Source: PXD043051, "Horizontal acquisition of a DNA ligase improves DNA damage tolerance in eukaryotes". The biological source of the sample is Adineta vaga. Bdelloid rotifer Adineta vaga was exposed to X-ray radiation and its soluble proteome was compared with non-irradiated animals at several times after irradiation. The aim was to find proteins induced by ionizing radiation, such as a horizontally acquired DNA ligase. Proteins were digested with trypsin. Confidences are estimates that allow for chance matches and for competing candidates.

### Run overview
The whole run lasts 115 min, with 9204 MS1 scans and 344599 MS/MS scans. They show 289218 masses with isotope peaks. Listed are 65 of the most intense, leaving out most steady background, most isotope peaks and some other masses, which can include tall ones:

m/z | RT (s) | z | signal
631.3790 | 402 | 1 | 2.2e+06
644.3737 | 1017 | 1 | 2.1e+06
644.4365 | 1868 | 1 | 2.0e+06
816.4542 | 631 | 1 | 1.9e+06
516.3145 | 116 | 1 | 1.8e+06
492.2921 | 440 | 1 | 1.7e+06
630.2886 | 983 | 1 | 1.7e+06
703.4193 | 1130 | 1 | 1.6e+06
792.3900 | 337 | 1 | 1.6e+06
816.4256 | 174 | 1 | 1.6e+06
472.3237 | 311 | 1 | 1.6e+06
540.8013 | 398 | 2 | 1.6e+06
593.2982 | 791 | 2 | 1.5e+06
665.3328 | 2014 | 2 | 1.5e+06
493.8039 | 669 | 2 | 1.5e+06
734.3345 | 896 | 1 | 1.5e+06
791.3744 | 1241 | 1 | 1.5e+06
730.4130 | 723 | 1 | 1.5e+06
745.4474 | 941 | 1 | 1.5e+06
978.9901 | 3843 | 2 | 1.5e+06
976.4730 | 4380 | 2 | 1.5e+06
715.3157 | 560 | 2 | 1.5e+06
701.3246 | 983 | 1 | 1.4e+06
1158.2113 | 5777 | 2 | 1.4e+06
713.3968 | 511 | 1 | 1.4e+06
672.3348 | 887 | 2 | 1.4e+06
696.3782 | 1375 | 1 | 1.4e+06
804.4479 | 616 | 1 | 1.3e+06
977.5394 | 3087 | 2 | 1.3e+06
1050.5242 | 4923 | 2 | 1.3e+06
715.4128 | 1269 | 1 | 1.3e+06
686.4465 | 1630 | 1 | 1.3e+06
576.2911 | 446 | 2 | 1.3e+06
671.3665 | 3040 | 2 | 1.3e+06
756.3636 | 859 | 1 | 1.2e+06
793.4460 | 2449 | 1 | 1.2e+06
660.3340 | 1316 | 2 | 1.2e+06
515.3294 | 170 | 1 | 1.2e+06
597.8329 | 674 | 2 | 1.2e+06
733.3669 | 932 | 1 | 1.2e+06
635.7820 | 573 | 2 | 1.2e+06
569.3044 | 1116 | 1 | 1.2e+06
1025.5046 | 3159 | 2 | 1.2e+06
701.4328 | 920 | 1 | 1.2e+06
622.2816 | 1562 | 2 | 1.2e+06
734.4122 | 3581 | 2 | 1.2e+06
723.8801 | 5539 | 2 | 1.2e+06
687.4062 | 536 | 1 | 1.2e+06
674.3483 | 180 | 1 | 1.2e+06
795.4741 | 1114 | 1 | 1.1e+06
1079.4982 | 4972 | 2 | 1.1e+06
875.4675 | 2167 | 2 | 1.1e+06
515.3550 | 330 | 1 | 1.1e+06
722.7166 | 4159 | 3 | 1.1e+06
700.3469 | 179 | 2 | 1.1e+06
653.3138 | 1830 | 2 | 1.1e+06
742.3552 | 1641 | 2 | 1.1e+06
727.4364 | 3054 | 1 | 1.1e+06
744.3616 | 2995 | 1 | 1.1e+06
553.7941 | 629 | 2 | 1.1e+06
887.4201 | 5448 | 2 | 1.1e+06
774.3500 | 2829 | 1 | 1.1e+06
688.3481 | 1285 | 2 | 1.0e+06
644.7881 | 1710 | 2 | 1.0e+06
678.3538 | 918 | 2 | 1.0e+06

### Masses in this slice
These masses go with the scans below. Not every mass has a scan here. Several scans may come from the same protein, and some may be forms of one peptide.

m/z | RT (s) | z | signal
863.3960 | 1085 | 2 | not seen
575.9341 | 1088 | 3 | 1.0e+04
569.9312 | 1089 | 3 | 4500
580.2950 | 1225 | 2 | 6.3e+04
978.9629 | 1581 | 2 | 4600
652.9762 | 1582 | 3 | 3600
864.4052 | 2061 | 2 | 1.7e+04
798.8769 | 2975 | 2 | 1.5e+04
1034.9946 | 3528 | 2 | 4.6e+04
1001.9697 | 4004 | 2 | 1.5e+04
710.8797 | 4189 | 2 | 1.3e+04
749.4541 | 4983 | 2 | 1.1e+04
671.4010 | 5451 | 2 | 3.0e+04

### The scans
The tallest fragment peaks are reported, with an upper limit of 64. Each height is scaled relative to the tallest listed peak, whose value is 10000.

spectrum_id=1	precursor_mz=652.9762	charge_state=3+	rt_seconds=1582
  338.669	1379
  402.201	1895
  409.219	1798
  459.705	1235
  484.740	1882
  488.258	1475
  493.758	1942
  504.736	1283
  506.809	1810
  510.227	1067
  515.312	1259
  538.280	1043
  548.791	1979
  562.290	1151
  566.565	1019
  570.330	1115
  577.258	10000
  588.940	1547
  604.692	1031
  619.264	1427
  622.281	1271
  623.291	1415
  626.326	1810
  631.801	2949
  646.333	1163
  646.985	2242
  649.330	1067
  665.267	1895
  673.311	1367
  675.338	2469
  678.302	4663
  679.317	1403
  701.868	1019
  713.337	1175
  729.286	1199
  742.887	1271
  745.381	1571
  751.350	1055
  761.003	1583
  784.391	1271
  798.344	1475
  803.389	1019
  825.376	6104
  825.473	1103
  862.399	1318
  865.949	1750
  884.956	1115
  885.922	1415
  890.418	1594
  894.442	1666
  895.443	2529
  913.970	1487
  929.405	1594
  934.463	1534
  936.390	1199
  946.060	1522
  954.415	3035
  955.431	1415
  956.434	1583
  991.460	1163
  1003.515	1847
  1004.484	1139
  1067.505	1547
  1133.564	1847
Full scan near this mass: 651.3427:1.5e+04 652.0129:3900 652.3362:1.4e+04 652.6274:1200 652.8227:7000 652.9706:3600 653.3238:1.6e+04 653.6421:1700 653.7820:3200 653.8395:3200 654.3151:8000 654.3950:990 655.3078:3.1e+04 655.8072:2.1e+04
First choice: TKTETNQSIEFTGETDR
Chance of being right: 0.90
Other candidates: none
Fragment ions: 402.201 -> b7++; 577.258 -> y5; 631.801 -> b11-NH3++; 646.985 -> p-H2O+++; 675.338 -> b6; 678.302 -> y6; 803.389 -> b7; 825.376 -> y7; 890.418 -> b8; 936.390 -> y8-H2O; 954.415 -> y8; 1003.515 -> b9; 1067.505 -> y9

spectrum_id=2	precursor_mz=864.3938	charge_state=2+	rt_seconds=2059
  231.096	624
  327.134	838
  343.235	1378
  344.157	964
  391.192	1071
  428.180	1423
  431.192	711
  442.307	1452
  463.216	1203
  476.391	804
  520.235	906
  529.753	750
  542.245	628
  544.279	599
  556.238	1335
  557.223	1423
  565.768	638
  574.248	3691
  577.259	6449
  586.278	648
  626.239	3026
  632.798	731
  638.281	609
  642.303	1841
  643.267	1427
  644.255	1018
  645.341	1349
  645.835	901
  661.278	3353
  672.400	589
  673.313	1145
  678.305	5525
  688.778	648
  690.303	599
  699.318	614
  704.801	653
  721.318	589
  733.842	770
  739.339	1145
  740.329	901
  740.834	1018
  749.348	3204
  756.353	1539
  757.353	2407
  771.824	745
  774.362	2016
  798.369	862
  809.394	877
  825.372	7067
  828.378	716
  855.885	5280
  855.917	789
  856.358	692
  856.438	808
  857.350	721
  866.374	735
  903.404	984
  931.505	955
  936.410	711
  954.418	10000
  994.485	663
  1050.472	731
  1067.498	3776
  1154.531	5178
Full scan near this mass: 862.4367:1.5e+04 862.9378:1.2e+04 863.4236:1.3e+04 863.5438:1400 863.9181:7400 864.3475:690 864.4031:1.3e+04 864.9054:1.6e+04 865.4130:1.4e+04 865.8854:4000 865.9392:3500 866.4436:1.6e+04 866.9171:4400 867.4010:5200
Against scan 1, the neutral mass is about 229.13 Da lighter. The peaks in common include that scan's y5, y6, y7, y8 and y9. Shifted by that mass: scan 1's b7 to 574.248 (b5 here), b8 to 661.278 (b6 here).
First choice: TETNQSIEFTGETDR
Chance of being right: 0.99
Other candidates: none
Fragment ions: 231.096 -> b2; 344.157 -> internal TNQ; 391.192 -> y3; 428.180 -> b4-H2O; 520.235 -> y4; 556.238 -> b5-H2O; 557.223 -> b5-NH3; 574.248 -> b5; 577.259 -> y5; 632.798 -> y11-H2O++; 643.267 -> b6-H2O; 644.255 -> b6-NH3; 661.278 -> b6; 678.305 -> y6; 690.303 -> y12-NH3++; 740.834 -> y13-NH3++; 749.348 -> y13++; 756.353 -> b7-H2O; 774.362 -> b7; 825.372 -> y7; 903.404 -> b8; 936.410 -> y8-H2O; 954.418 -> y8; 1050.472 -> b9; 1067.498 -> y9; 1154.531 -> y10

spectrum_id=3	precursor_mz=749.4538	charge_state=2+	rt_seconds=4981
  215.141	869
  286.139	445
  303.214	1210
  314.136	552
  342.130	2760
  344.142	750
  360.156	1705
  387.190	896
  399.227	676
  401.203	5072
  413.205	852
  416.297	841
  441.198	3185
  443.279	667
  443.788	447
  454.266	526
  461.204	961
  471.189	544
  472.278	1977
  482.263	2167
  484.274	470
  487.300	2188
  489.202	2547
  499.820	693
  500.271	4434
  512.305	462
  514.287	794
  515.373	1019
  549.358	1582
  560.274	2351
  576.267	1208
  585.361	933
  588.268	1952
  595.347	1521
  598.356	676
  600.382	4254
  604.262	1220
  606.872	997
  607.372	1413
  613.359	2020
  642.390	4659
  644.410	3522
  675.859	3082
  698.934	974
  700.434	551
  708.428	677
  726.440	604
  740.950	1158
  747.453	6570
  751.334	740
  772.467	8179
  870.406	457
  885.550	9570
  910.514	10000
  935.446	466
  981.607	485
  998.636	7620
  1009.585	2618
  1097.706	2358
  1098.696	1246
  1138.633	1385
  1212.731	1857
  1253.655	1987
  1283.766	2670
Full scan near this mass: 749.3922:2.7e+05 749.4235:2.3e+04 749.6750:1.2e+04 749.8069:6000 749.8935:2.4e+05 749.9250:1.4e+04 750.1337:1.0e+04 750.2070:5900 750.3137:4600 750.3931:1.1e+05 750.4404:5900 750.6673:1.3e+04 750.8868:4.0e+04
First choice: TLADVIIQEVIKR
Chance of being right: 0.99
Other candidates: none
Fragment ions: 215.141 -> b2; 286.139 -> internal ADV; 303.214 -> y2; 399.227 -> internal LADV; 401.203 -> b4; 416.297 -> y3; 443.279 -> y7++; 472.278 -> a5; 482.263 -> b5-H2O; 484.274 -> internal IIQE; 499.820 -> y8++; 500.271 -> b5; 515.373 -> y4; 549.358 -> y9++; 585.361 -> a6; 595.347 -> b6-H2O; 598.356 -> y10-NH3++; 606.872 -> y10++; 607.372 -> y10++ 13C; 613.359 -> b6; 642.390 -> y11++; 644.410 -> y5; 698.934 -> y12++; 708.428 -> b7-H2O; 726.440 -> b7; 772.467 -> y6; 885.550 -> y7; 981.607 -> y8-NH3; 998.636 -> y8; 1097.706 -> y9; 1212.731 -> y10; 1283.766 -> y11

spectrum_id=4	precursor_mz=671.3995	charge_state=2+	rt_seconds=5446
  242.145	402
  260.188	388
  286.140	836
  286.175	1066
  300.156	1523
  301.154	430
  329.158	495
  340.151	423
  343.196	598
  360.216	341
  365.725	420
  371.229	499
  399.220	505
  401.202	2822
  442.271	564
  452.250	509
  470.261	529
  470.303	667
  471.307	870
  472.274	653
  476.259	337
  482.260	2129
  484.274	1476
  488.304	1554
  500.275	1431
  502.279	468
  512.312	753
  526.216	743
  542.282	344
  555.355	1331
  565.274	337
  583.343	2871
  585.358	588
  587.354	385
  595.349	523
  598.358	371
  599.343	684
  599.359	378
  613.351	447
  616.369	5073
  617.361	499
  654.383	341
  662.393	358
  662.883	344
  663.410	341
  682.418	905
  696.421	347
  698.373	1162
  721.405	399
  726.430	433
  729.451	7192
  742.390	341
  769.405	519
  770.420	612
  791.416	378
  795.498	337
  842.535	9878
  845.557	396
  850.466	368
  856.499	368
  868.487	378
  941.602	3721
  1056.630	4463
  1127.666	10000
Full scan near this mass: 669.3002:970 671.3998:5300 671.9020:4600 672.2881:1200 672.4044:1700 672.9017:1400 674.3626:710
Relative to scan 3, this peptide measures about 156.11 Da lighter. Recurring here: that scan's b4, b5, b6 and b7. Moved by the same mass: that scan's y5 to 488.304 (y4 here), y6 to 616.369 (y5 here), y7 to 729.451 (y6 here), y8 to 842.535 (y7 here), y9 to 941.602 (y8 here).
First choice: TLADVIIQEVIK
Chance of being right: 0.99
Other candidates: none
Fragment ions: 286.140 -> internal ADV; 286.175 -> b3; 300.156 -> internal LAD; 401.202 -> b4; 470.261 -> internal IQEV; 470.303 -> y4-H2O; 471.307 -> y8++; 472.274 -> a5; 482.260 -> b5-H2O; 484.274 -> internal IIQE; 488.304 -> y4; 500.275 -> b5; 585.358 -> a6; 595.349 -> b6-H2O; 598.358 -> y5-H2O; 599.343 -> y5-NH3; 613.351 -> b6; 616.369 -> y5; 662.393 -> p-H2O++; 662.883 -> p-NH3++; 726.430 -> b7; 729.451 -> y6; 842.535 -> y7; 941.602 -> y8; 1056.630 -> y9; 1127.666 -> y10

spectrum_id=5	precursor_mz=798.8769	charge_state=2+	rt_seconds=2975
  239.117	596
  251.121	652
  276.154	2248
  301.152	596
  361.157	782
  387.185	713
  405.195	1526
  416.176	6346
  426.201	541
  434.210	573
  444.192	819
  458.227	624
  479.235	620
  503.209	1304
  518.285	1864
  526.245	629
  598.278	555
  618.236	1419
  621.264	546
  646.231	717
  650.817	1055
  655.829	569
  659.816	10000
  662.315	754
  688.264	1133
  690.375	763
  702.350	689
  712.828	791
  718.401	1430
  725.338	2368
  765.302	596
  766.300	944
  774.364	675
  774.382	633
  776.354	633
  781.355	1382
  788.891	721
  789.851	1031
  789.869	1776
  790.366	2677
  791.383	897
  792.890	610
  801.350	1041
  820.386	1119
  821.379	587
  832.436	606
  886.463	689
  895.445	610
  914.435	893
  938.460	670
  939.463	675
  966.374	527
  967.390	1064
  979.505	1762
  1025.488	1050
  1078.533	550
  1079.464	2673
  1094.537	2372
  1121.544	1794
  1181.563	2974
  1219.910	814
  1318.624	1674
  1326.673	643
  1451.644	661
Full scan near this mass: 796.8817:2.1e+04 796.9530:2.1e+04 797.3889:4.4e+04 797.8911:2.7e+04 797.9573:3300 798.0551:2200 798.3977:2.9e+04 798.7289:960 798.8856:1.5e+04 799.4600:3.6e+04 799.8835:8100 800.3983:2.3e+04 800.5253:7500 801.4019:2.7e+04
First choice: FMHSDFNSIIQ[+0.9840]EK
Chance of being right: 0.98
Other candidates: none
Fragment ions: 251.121 -> a2; 276.154 -> y2; 387.185 -> y3-H2O; 405.195 -> y3; 416.176 -> b3; 503.209 -> b4; 518.285 -> y4; 618.236 -> b5; 650.817 -> y11-H2O++; 659.816 -> y11++; 718.401 -> y6; 725.338 -> y12++; 765.302 -> b6; 789.869 -> p-H2O++; 790.366 -> p-NH3++; 832.436 -> y7; 966.374 -> b8; 979.505 -> y8; 1079.464 -> b9; 1094.537 -> y9; 1181.563 -> y10; 1318.624 -> y11

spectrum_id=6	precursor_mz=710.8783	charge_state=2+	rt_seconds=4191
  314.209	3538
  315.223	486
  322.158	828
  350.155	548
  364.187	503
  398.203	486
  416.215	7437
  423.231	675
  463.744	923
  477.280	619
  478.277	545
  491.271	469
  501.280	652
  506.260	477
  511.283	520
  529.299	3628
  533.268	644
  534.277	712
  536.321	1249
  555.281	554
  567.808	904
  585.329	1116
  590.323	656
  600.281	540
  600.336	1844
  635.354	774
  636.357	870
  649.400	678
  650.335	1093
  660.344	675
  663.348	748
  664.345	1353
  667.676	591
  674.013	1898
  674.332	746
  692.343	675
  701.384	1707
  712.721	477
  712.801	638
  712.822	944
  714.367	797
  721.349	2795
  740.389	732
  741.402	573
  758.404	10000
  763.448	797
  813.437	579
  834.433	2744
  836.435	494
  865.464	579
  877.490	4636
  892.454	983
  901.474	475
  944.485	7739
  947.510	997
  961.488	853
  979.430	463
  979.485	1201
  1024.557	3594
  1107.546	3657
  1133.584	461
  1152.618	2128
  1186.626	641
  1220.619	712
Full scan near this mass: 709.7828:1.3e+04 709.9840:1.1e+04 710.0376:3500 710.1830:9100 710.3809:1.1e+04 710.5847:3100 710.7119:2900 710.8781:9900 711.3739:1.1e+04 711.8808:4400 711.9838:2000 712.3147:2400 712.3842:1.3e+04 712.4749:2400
First choice: SLIYWGTALPDGK
Chance of being right: 0.99
Other candidates: none
Fragment ions: 314.209 -> b3; 398.203 -> y4-H2O; 416.215 -> y4; 463.744 -> y9-H2O++; 511.283 -> y5-H2O; 529.299 -> y5; 600.336 -> y6; 635.354 -> a5; 663.348 -> b5; 701.384 -> y7; 740.389 -> y8-H2O; 758.404 -> y8; 892.454 -> b8; 944.485 -> y9; 1107.546 -> y10; 1220.619 -> y11

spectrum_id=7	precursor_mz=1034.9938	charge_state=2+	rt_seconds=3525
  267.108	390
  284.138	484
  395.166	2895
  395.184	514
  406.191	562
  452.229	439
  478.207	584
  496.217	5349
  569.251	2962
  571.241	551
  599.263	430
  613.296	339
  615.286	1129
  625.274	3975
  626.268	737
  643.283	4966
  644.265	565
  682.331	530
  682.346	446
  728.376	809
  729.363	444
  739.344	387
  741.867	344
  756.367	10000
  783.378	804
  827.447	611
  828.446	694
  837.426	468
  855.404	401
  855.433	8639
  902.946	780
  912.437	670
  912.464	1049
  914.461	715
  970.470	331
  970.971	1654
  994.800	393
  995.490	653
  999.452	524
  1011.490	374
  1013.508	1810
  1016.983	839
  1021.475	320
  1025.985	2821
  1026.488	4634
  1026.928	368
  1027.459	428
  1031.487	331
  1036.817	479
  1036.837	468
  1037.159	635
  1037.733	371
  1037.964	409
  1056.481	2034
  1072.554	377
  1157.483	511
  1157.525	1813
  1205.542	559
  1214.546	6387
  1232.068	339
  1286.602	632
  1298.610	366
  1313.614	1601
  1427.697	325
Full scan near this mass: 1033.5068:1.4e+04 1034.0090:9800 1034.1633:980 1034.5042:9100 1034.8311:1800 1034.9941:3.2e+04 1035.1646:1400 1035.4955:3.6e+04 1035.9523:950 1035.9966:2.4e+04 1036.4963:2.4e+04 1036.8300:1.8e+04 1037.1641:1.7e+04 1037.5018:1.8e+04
First choice: no confident match

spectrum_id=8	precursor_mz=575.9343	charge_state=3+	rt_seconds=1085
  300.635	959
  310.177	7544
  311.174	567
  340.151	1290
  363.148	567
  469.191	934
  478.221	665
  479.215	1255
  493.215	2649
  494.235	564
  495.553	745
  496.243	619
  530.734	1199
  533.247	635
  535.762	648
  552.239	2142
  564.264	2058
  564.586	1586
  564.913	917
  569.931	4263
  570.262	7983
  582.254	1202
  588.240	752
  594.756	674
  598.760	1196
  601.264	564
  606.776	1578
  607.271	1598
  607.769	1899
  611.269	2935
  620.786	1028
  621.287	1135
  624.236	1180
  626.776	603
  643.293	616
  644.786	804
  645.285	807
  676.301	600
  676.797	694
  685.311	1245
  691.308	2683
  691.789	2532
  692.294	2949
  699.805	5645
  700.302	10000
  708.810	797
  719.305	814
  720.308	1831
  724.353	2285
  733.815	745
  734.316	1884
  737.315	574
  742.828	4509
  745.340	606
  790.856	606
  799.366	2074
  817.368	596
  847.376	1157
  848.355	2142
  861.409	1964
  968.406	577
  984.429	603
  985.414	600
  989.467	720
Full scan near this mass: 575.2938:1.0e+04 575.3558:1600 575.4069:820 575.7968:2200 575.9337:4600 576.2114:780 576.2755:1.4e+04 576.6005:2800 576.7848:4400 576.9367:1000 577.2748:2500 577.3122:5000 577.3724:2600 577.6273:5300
First choice: QLDENHQHLDADYK
Chance of being right: 0.99
Other candidates: none
Fragment ions: 310.177 -> y2; 340.151 -> b3-NH3; 469.191 -> b4-NH3; 479.215 -> y4-NH3; 493.215 -> b8-NH3++; 494.235 -> internal QHLD; 495.553 -> y12+++; 496.243 -> y4; 533.247 -> y13+++; 569.931 -> p-H2O+++; 570.262 -> p-NH3+++; 582.254 -> b5-H2O; 606.776 -> b10-H2O++; 607.271 -> b10-NH3++; 607.769 -> b10-NH3++ 13C; 611.269 -> y5; 620.786 -> y10++; 621.287 -> y10++ 13C; 676.301 -> y11-H2O++; 676.797 -> y11-NH3++; 685.311 -> y11++; 699.805 -> b12-H2O++; 700.302 -> b12-NH3++; 708.810 -> b12++; 719.305 -> b6-H2O; 724.353 -> y6; 733.815 -> y12-H2O++; 734.316 -> y12-NH3++; 737.315 -> b6; 742.828 -> y12++; 790.856 -> y13-NH3++; 799.366 -> y13++; 847.376 -> b7-H2O; 848.355 -> b7-NH3; 861.409 -> y7; 984.429 -> b8-H2O; 985.414 -> b8-NH3; 989.467 -> y8

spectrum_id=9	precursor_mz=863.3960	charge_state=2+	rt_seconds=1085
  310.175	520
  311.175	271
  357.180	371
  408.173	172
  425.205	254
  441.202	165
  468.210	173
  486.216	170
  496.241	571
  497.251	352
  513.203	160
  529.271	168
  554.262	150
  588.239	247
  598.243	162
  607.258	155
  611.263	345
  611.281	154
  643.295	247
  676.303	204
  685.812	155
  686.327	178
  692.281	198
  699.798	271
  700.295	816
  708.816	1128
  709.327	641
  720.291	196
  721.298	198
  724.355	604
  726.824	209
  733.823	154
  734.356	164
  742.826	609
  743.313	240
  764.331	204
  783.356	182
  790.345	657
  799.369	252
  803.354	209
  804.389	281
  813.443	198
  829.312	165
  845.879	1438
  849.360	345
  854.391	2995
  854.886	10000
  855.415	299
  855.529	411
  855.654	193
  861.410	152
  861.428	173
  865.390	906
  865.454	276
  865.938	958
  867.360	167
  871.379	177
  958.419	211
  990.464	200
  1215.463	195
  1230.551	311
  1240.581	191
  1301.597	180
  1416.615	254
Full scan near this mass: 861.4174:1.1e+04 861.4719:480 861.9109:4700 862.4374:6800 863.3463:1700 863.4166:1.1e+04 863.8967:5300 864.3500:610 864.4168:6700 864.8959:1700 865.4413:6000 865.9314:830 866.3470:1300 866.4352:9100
The same neutral mass as scan 8, at another charge and at about the same time. Shared peaks include scan 8's b12++, y2, y4, y5, y6, y7, y12++ and y13++.
First choice: QLDENHQHLDADYK
Chance of being right: 0.99
Other candidates: none
Fragment ions: 310.175 -> y2; 357.180 -> b3; 408.173 -> y3-NH3; 425.205 -> y3; 468.210 -> b4-H2O; 486.216 -> b4; 496.241 -> y4; 607.258 -> b10-NH3++; 611.263 -> y5; 676.303 -> y11-H2O++; 699.798 -> b12-H2O++; 700.295 -> b12-NH3++; 708.816 -> b12++; 720.291 -> b6-NH3; 724.355 -> y6; 733.823 -> y12-H2O++; 742.826 -> y12++; 790.345 -> b13++; 799.369 -> y13++; 854.391 -> p-H2O++; 854.886 -> p-NH3++; 861.410 -> y7; 865.390 -> b7; 1230.551 -> b10; 1240.581 -> y10; 1301.597 -> b11; 1416.615 -> b12

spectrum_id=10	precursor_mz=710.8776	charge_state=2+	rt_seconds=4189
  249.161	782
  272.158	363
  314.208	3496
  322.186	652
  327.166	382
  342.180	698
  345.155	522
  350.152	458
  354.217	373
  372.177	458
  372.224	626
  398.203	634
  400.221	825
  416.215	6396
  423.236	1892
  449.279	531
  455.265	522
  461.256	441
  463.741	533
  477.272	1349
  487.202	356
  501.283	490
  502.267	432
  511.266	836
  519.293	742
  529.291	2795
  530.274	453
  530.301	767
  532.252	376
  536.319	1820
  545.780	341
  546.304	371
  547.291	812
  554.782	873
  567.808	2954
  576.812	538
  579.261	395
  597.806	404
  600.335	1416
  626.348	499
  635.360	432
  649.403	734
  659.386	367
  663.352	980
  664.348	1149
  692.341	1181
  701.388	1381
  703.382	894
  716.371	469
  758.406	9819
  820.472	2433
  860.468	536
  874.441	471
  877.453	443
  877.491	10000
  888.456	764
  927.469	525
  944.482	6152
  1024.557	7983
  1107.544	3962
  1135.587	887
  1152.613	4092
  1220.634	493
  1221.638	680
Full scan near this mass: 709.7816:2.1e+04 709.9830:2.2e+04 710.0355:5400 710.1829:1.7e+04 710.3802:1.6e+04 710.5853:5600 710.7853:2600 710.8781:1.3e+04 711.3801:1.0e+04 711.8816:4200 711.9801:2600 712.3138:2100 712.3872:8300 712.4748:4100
Same precursor as scan 6 and at about the same time. The peaks in common include scan 6's b5, y4, y6, y7, y8, y9, y10 and y11.
First choice: SLIYWGTALPDGK
Chance of being right: 0.99
Other candidates: none
Fragment ions: 314.208 -> b3; 345.155 -> internal WGT; 350.152 -> internal YW; 398.203 -> y4-H2O; 416.215 -> y4; 449.279 -> a4; 463.741 -> y9-H2O++; 477.272 -> b4; 600.335 -> y6; 635.360 -> a5; 663.352 -> b5; 701.388 -> y7; 758.406 -> y8; 874.441 -> b8-H2O; 944.482 -> y9; 1107.544 -> y10; 1220.634 -> y11; 1221.638 -> y11 13C

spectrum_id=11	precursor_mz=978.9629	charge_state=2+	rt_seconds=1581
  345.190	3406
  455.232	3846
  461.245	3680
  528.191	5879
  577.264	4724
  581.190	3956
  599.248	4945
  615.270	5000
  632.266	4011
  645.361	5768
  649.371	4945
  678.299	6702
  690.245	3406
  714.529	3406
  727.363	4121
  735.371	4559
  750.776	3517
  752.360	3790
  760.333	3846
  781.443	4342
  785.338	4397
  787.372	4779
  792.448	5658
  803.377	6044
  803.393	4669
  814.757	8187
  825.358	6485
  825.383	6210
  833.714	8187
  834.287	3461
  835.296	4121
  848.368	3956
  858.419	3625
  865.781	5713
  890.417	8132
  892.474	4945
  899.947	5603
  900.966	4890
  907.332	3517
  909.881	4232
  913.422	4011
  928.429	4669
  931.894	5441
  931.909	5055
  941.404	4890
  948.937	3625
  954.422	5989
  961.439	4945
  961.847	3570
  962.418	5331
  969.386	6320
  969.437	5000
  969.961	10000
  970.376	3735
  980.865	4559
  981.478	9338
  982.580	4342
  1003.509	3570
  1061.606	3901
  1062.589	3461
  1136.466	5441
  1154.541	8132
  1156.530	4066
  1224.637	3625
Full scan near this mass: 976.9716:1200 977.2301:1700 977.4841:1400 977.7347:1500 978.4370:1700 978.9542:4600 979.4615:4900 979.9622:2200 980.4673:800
The same neutral mass as scan 1, in a different charge state and at about the same time. The peaks in common include that scan's b7, b8, b9, y5, y6, y7 and y8.
First choice: TKTETNQSIEFTGETDR
Chance of being right: 0.90
Other candidates: none
Fragment ions: 577.264 -> y5; 678.299 -> y6; 803.393 -> b7; 825.383 -> y7; 890.417 -> b8; 928.429 -> y16++; 954.422 -> y8; 969.961 -> p-H2O++; 1003.509 -> b9; 1154.541 -> y10

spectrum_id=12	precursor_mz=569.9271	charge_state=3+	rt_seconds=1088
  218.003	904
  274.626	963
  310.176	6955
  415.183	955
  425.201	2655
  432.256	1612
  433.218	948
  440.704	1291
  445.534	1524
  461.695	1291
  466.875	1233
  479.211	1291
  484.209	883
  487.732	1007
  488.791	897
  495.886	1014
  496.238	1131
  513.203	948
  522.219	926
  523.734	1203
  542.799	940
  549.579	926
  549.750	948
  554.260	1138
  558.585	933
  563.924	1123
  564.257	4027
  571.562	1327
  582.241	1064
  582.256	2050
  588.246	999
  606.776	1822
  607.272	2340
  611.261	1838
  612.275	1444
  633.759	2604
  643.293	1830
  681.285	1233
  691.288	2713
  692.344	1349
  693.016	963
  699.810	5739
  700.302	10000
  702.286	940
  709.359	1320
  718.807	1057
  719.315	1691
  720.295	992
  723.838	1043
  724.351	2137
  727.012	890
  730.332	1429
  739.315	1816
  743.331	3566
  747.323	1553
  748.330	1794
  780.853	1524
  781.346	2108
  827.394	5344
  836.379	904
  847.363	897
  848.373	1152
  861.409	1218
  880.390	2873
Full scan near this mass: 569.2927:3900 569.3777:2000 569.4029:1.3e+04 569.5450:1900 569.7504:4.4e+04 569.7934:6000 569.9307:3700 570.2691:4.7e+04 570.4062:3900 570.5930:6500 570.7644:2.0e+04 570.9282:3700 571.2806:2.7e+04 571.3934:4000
First choice: QLD[-18.0106]ENHQHLDADYK
Chance of being right: 0.45
Other candidates: QLDE[-18.0106]NHQHLDADYK (confidence 0.40)
Too few site-determining ions to place the modification firmly.
Fragment ions under the best match: 310.176 -> y2; 415.183 -> b7-H2O++; 425.201 -> y3; 479.211 -> y4-NH3; 484.209 -> b8-NH3++; 496.238 -> y4; 554.260 -> a5; 563.924 -> p-H2O+++; 564.257 -> p-NH3+++; 582.256 -> b5; 606.776 -> b10++; 607.272 -> b10++ 13C; 611.261 -> y5; 612.275 -> y10-NH3++; 691.288 -> b12-NH3++; 699.810 -> b12++; 702.286 -> b6-NH3; 719.315 -> b6; 724.351 -> y6; 781.346 -> b13++; 847.363 -> b7; 861.409 -> y7

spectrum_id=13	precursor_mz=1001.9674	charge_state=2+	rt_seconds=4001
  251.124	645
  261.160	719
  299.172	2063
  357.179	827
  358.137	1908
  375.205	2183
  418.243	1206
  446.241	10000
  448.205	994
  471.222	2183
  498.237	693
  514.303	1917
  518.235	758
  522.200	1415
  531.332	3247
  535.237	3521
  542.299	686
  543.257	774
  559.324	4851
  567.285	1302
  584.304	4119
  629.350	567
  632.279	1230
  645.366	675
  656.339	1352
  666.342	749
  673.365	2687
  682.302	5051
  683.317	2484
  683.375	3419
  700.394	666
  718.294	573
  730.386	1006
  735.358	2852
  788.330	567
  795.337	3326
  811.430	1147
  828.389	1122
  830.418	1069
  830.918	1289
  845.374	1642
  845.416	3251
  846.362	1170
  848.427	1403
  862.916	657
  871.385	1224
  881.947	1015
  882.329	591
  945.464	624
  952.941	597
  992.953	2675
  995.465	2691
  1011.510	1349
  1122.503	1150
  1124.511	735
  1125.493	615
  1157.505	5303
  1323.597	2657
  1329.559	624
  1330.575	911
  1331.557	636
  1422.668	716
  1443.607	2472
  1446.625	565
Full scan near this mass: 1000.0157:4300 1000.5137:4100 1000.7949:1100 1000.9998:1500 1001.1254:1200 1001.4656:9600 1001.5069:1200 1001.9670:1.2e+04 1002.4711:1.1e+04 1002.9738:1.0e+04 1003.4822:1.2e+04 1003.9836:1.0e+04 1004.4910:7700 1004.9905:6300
First choice: FINAINGDPDTYFSEDGK
Chance of being right: 0.90
Other candidates: none
Fragment ions: 261.160 -> b2; 299.172 -> internal INA; 375.205 -> b3; 418.243 -> a4; 446.241 -> b4; 448.205 -> y4; 531.332 -> a5; 535.237 -> y5; 542.299 -> b5-NH3; 559.324 -> b5; 656.339 -> b6-NH3; 673.365 -> b6; 682.302 -> y6; 730.386 -> b7; 828.389 -> b8-NH3; 845.374 -> y7; 845.416 -> b8; 992.953 -> p-H2O++

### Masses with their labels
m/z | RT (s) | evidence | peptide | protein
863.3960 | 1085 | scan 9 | QLDENHQHLDADYK | inositol-1,4-bisphosphate 1-phosphatase (A0A813RDG5)
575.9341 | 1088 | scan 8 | QLDENHQHLDADYK | inositol-1,4-bisphosphate 1-phosphatase (A0A813RDG5)
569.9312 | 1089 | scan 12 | QLD[-18.0106]ENHQHLDADYK (site uncertain) | inositol-1,4-bisphosphate 1-phosphatase (A0A813RDG5)
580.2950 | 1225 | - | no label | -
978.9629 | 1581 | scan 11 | TKTETNQSIEFTGETDR | glucose-6-phosphate 1-epimerase (A0A814CTH2)
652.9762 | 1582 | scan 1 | TKTETNQSIEFTGETDR | glucose-6-phosphate 1-epimerase (A0A814CTH2)
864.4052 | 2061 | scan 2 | TETNQSIEFTGETDR | glucose-6-phosphate 1-epimerase (A0A814CTH2)
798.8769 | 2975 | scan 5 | FMHSDFNSIIQ[+0.9840]EK | inositol-1,4-bisphosphate 1-phosphatase (A0A813RDG5)
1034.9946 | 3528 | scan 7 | no label | -
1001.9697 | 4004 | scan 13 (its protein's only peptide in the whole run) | FINAINGDPDTYFSEDGK | Endonuclease/exonuclease/phosphatase domain-containing protein (A0A815Z5K5) (rests on one peptide)
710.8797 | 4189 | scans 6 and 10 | SLIYWGTALPDGK | inositol-1,4-bisphosphate 1-phosphatase (A0A813RDG5)
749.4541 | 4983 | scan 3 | TLADVIIQEVIKR | inositol-1,4-bisphosphate 1-phosphatase (A0A813RDG5)
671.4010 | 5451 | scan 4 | TLADVIIQEVIK | inositol-1,4-bisphosphate 1-phosphatase (A0A813RDG5)

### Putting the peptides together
- Scans 1, 2 and 11: 2 peptides of glucose-6-phosphate 1-epimerase (EDS130_LOCUS12225, A0A814CTH2, Adineta ricciae). These scans cover residues 221-237 of its 320 residues.
- Scans 3, 4, 5, 6, 8, 9, 10 and 12: 5 peptides of inositol-1,4-bisphosphate 1-phosphatase (EDS130_LOCUS3803, A0A813RDG5, Adineta ricciae). These scans cover residues 136-175 and 335-347 of its 484 residues.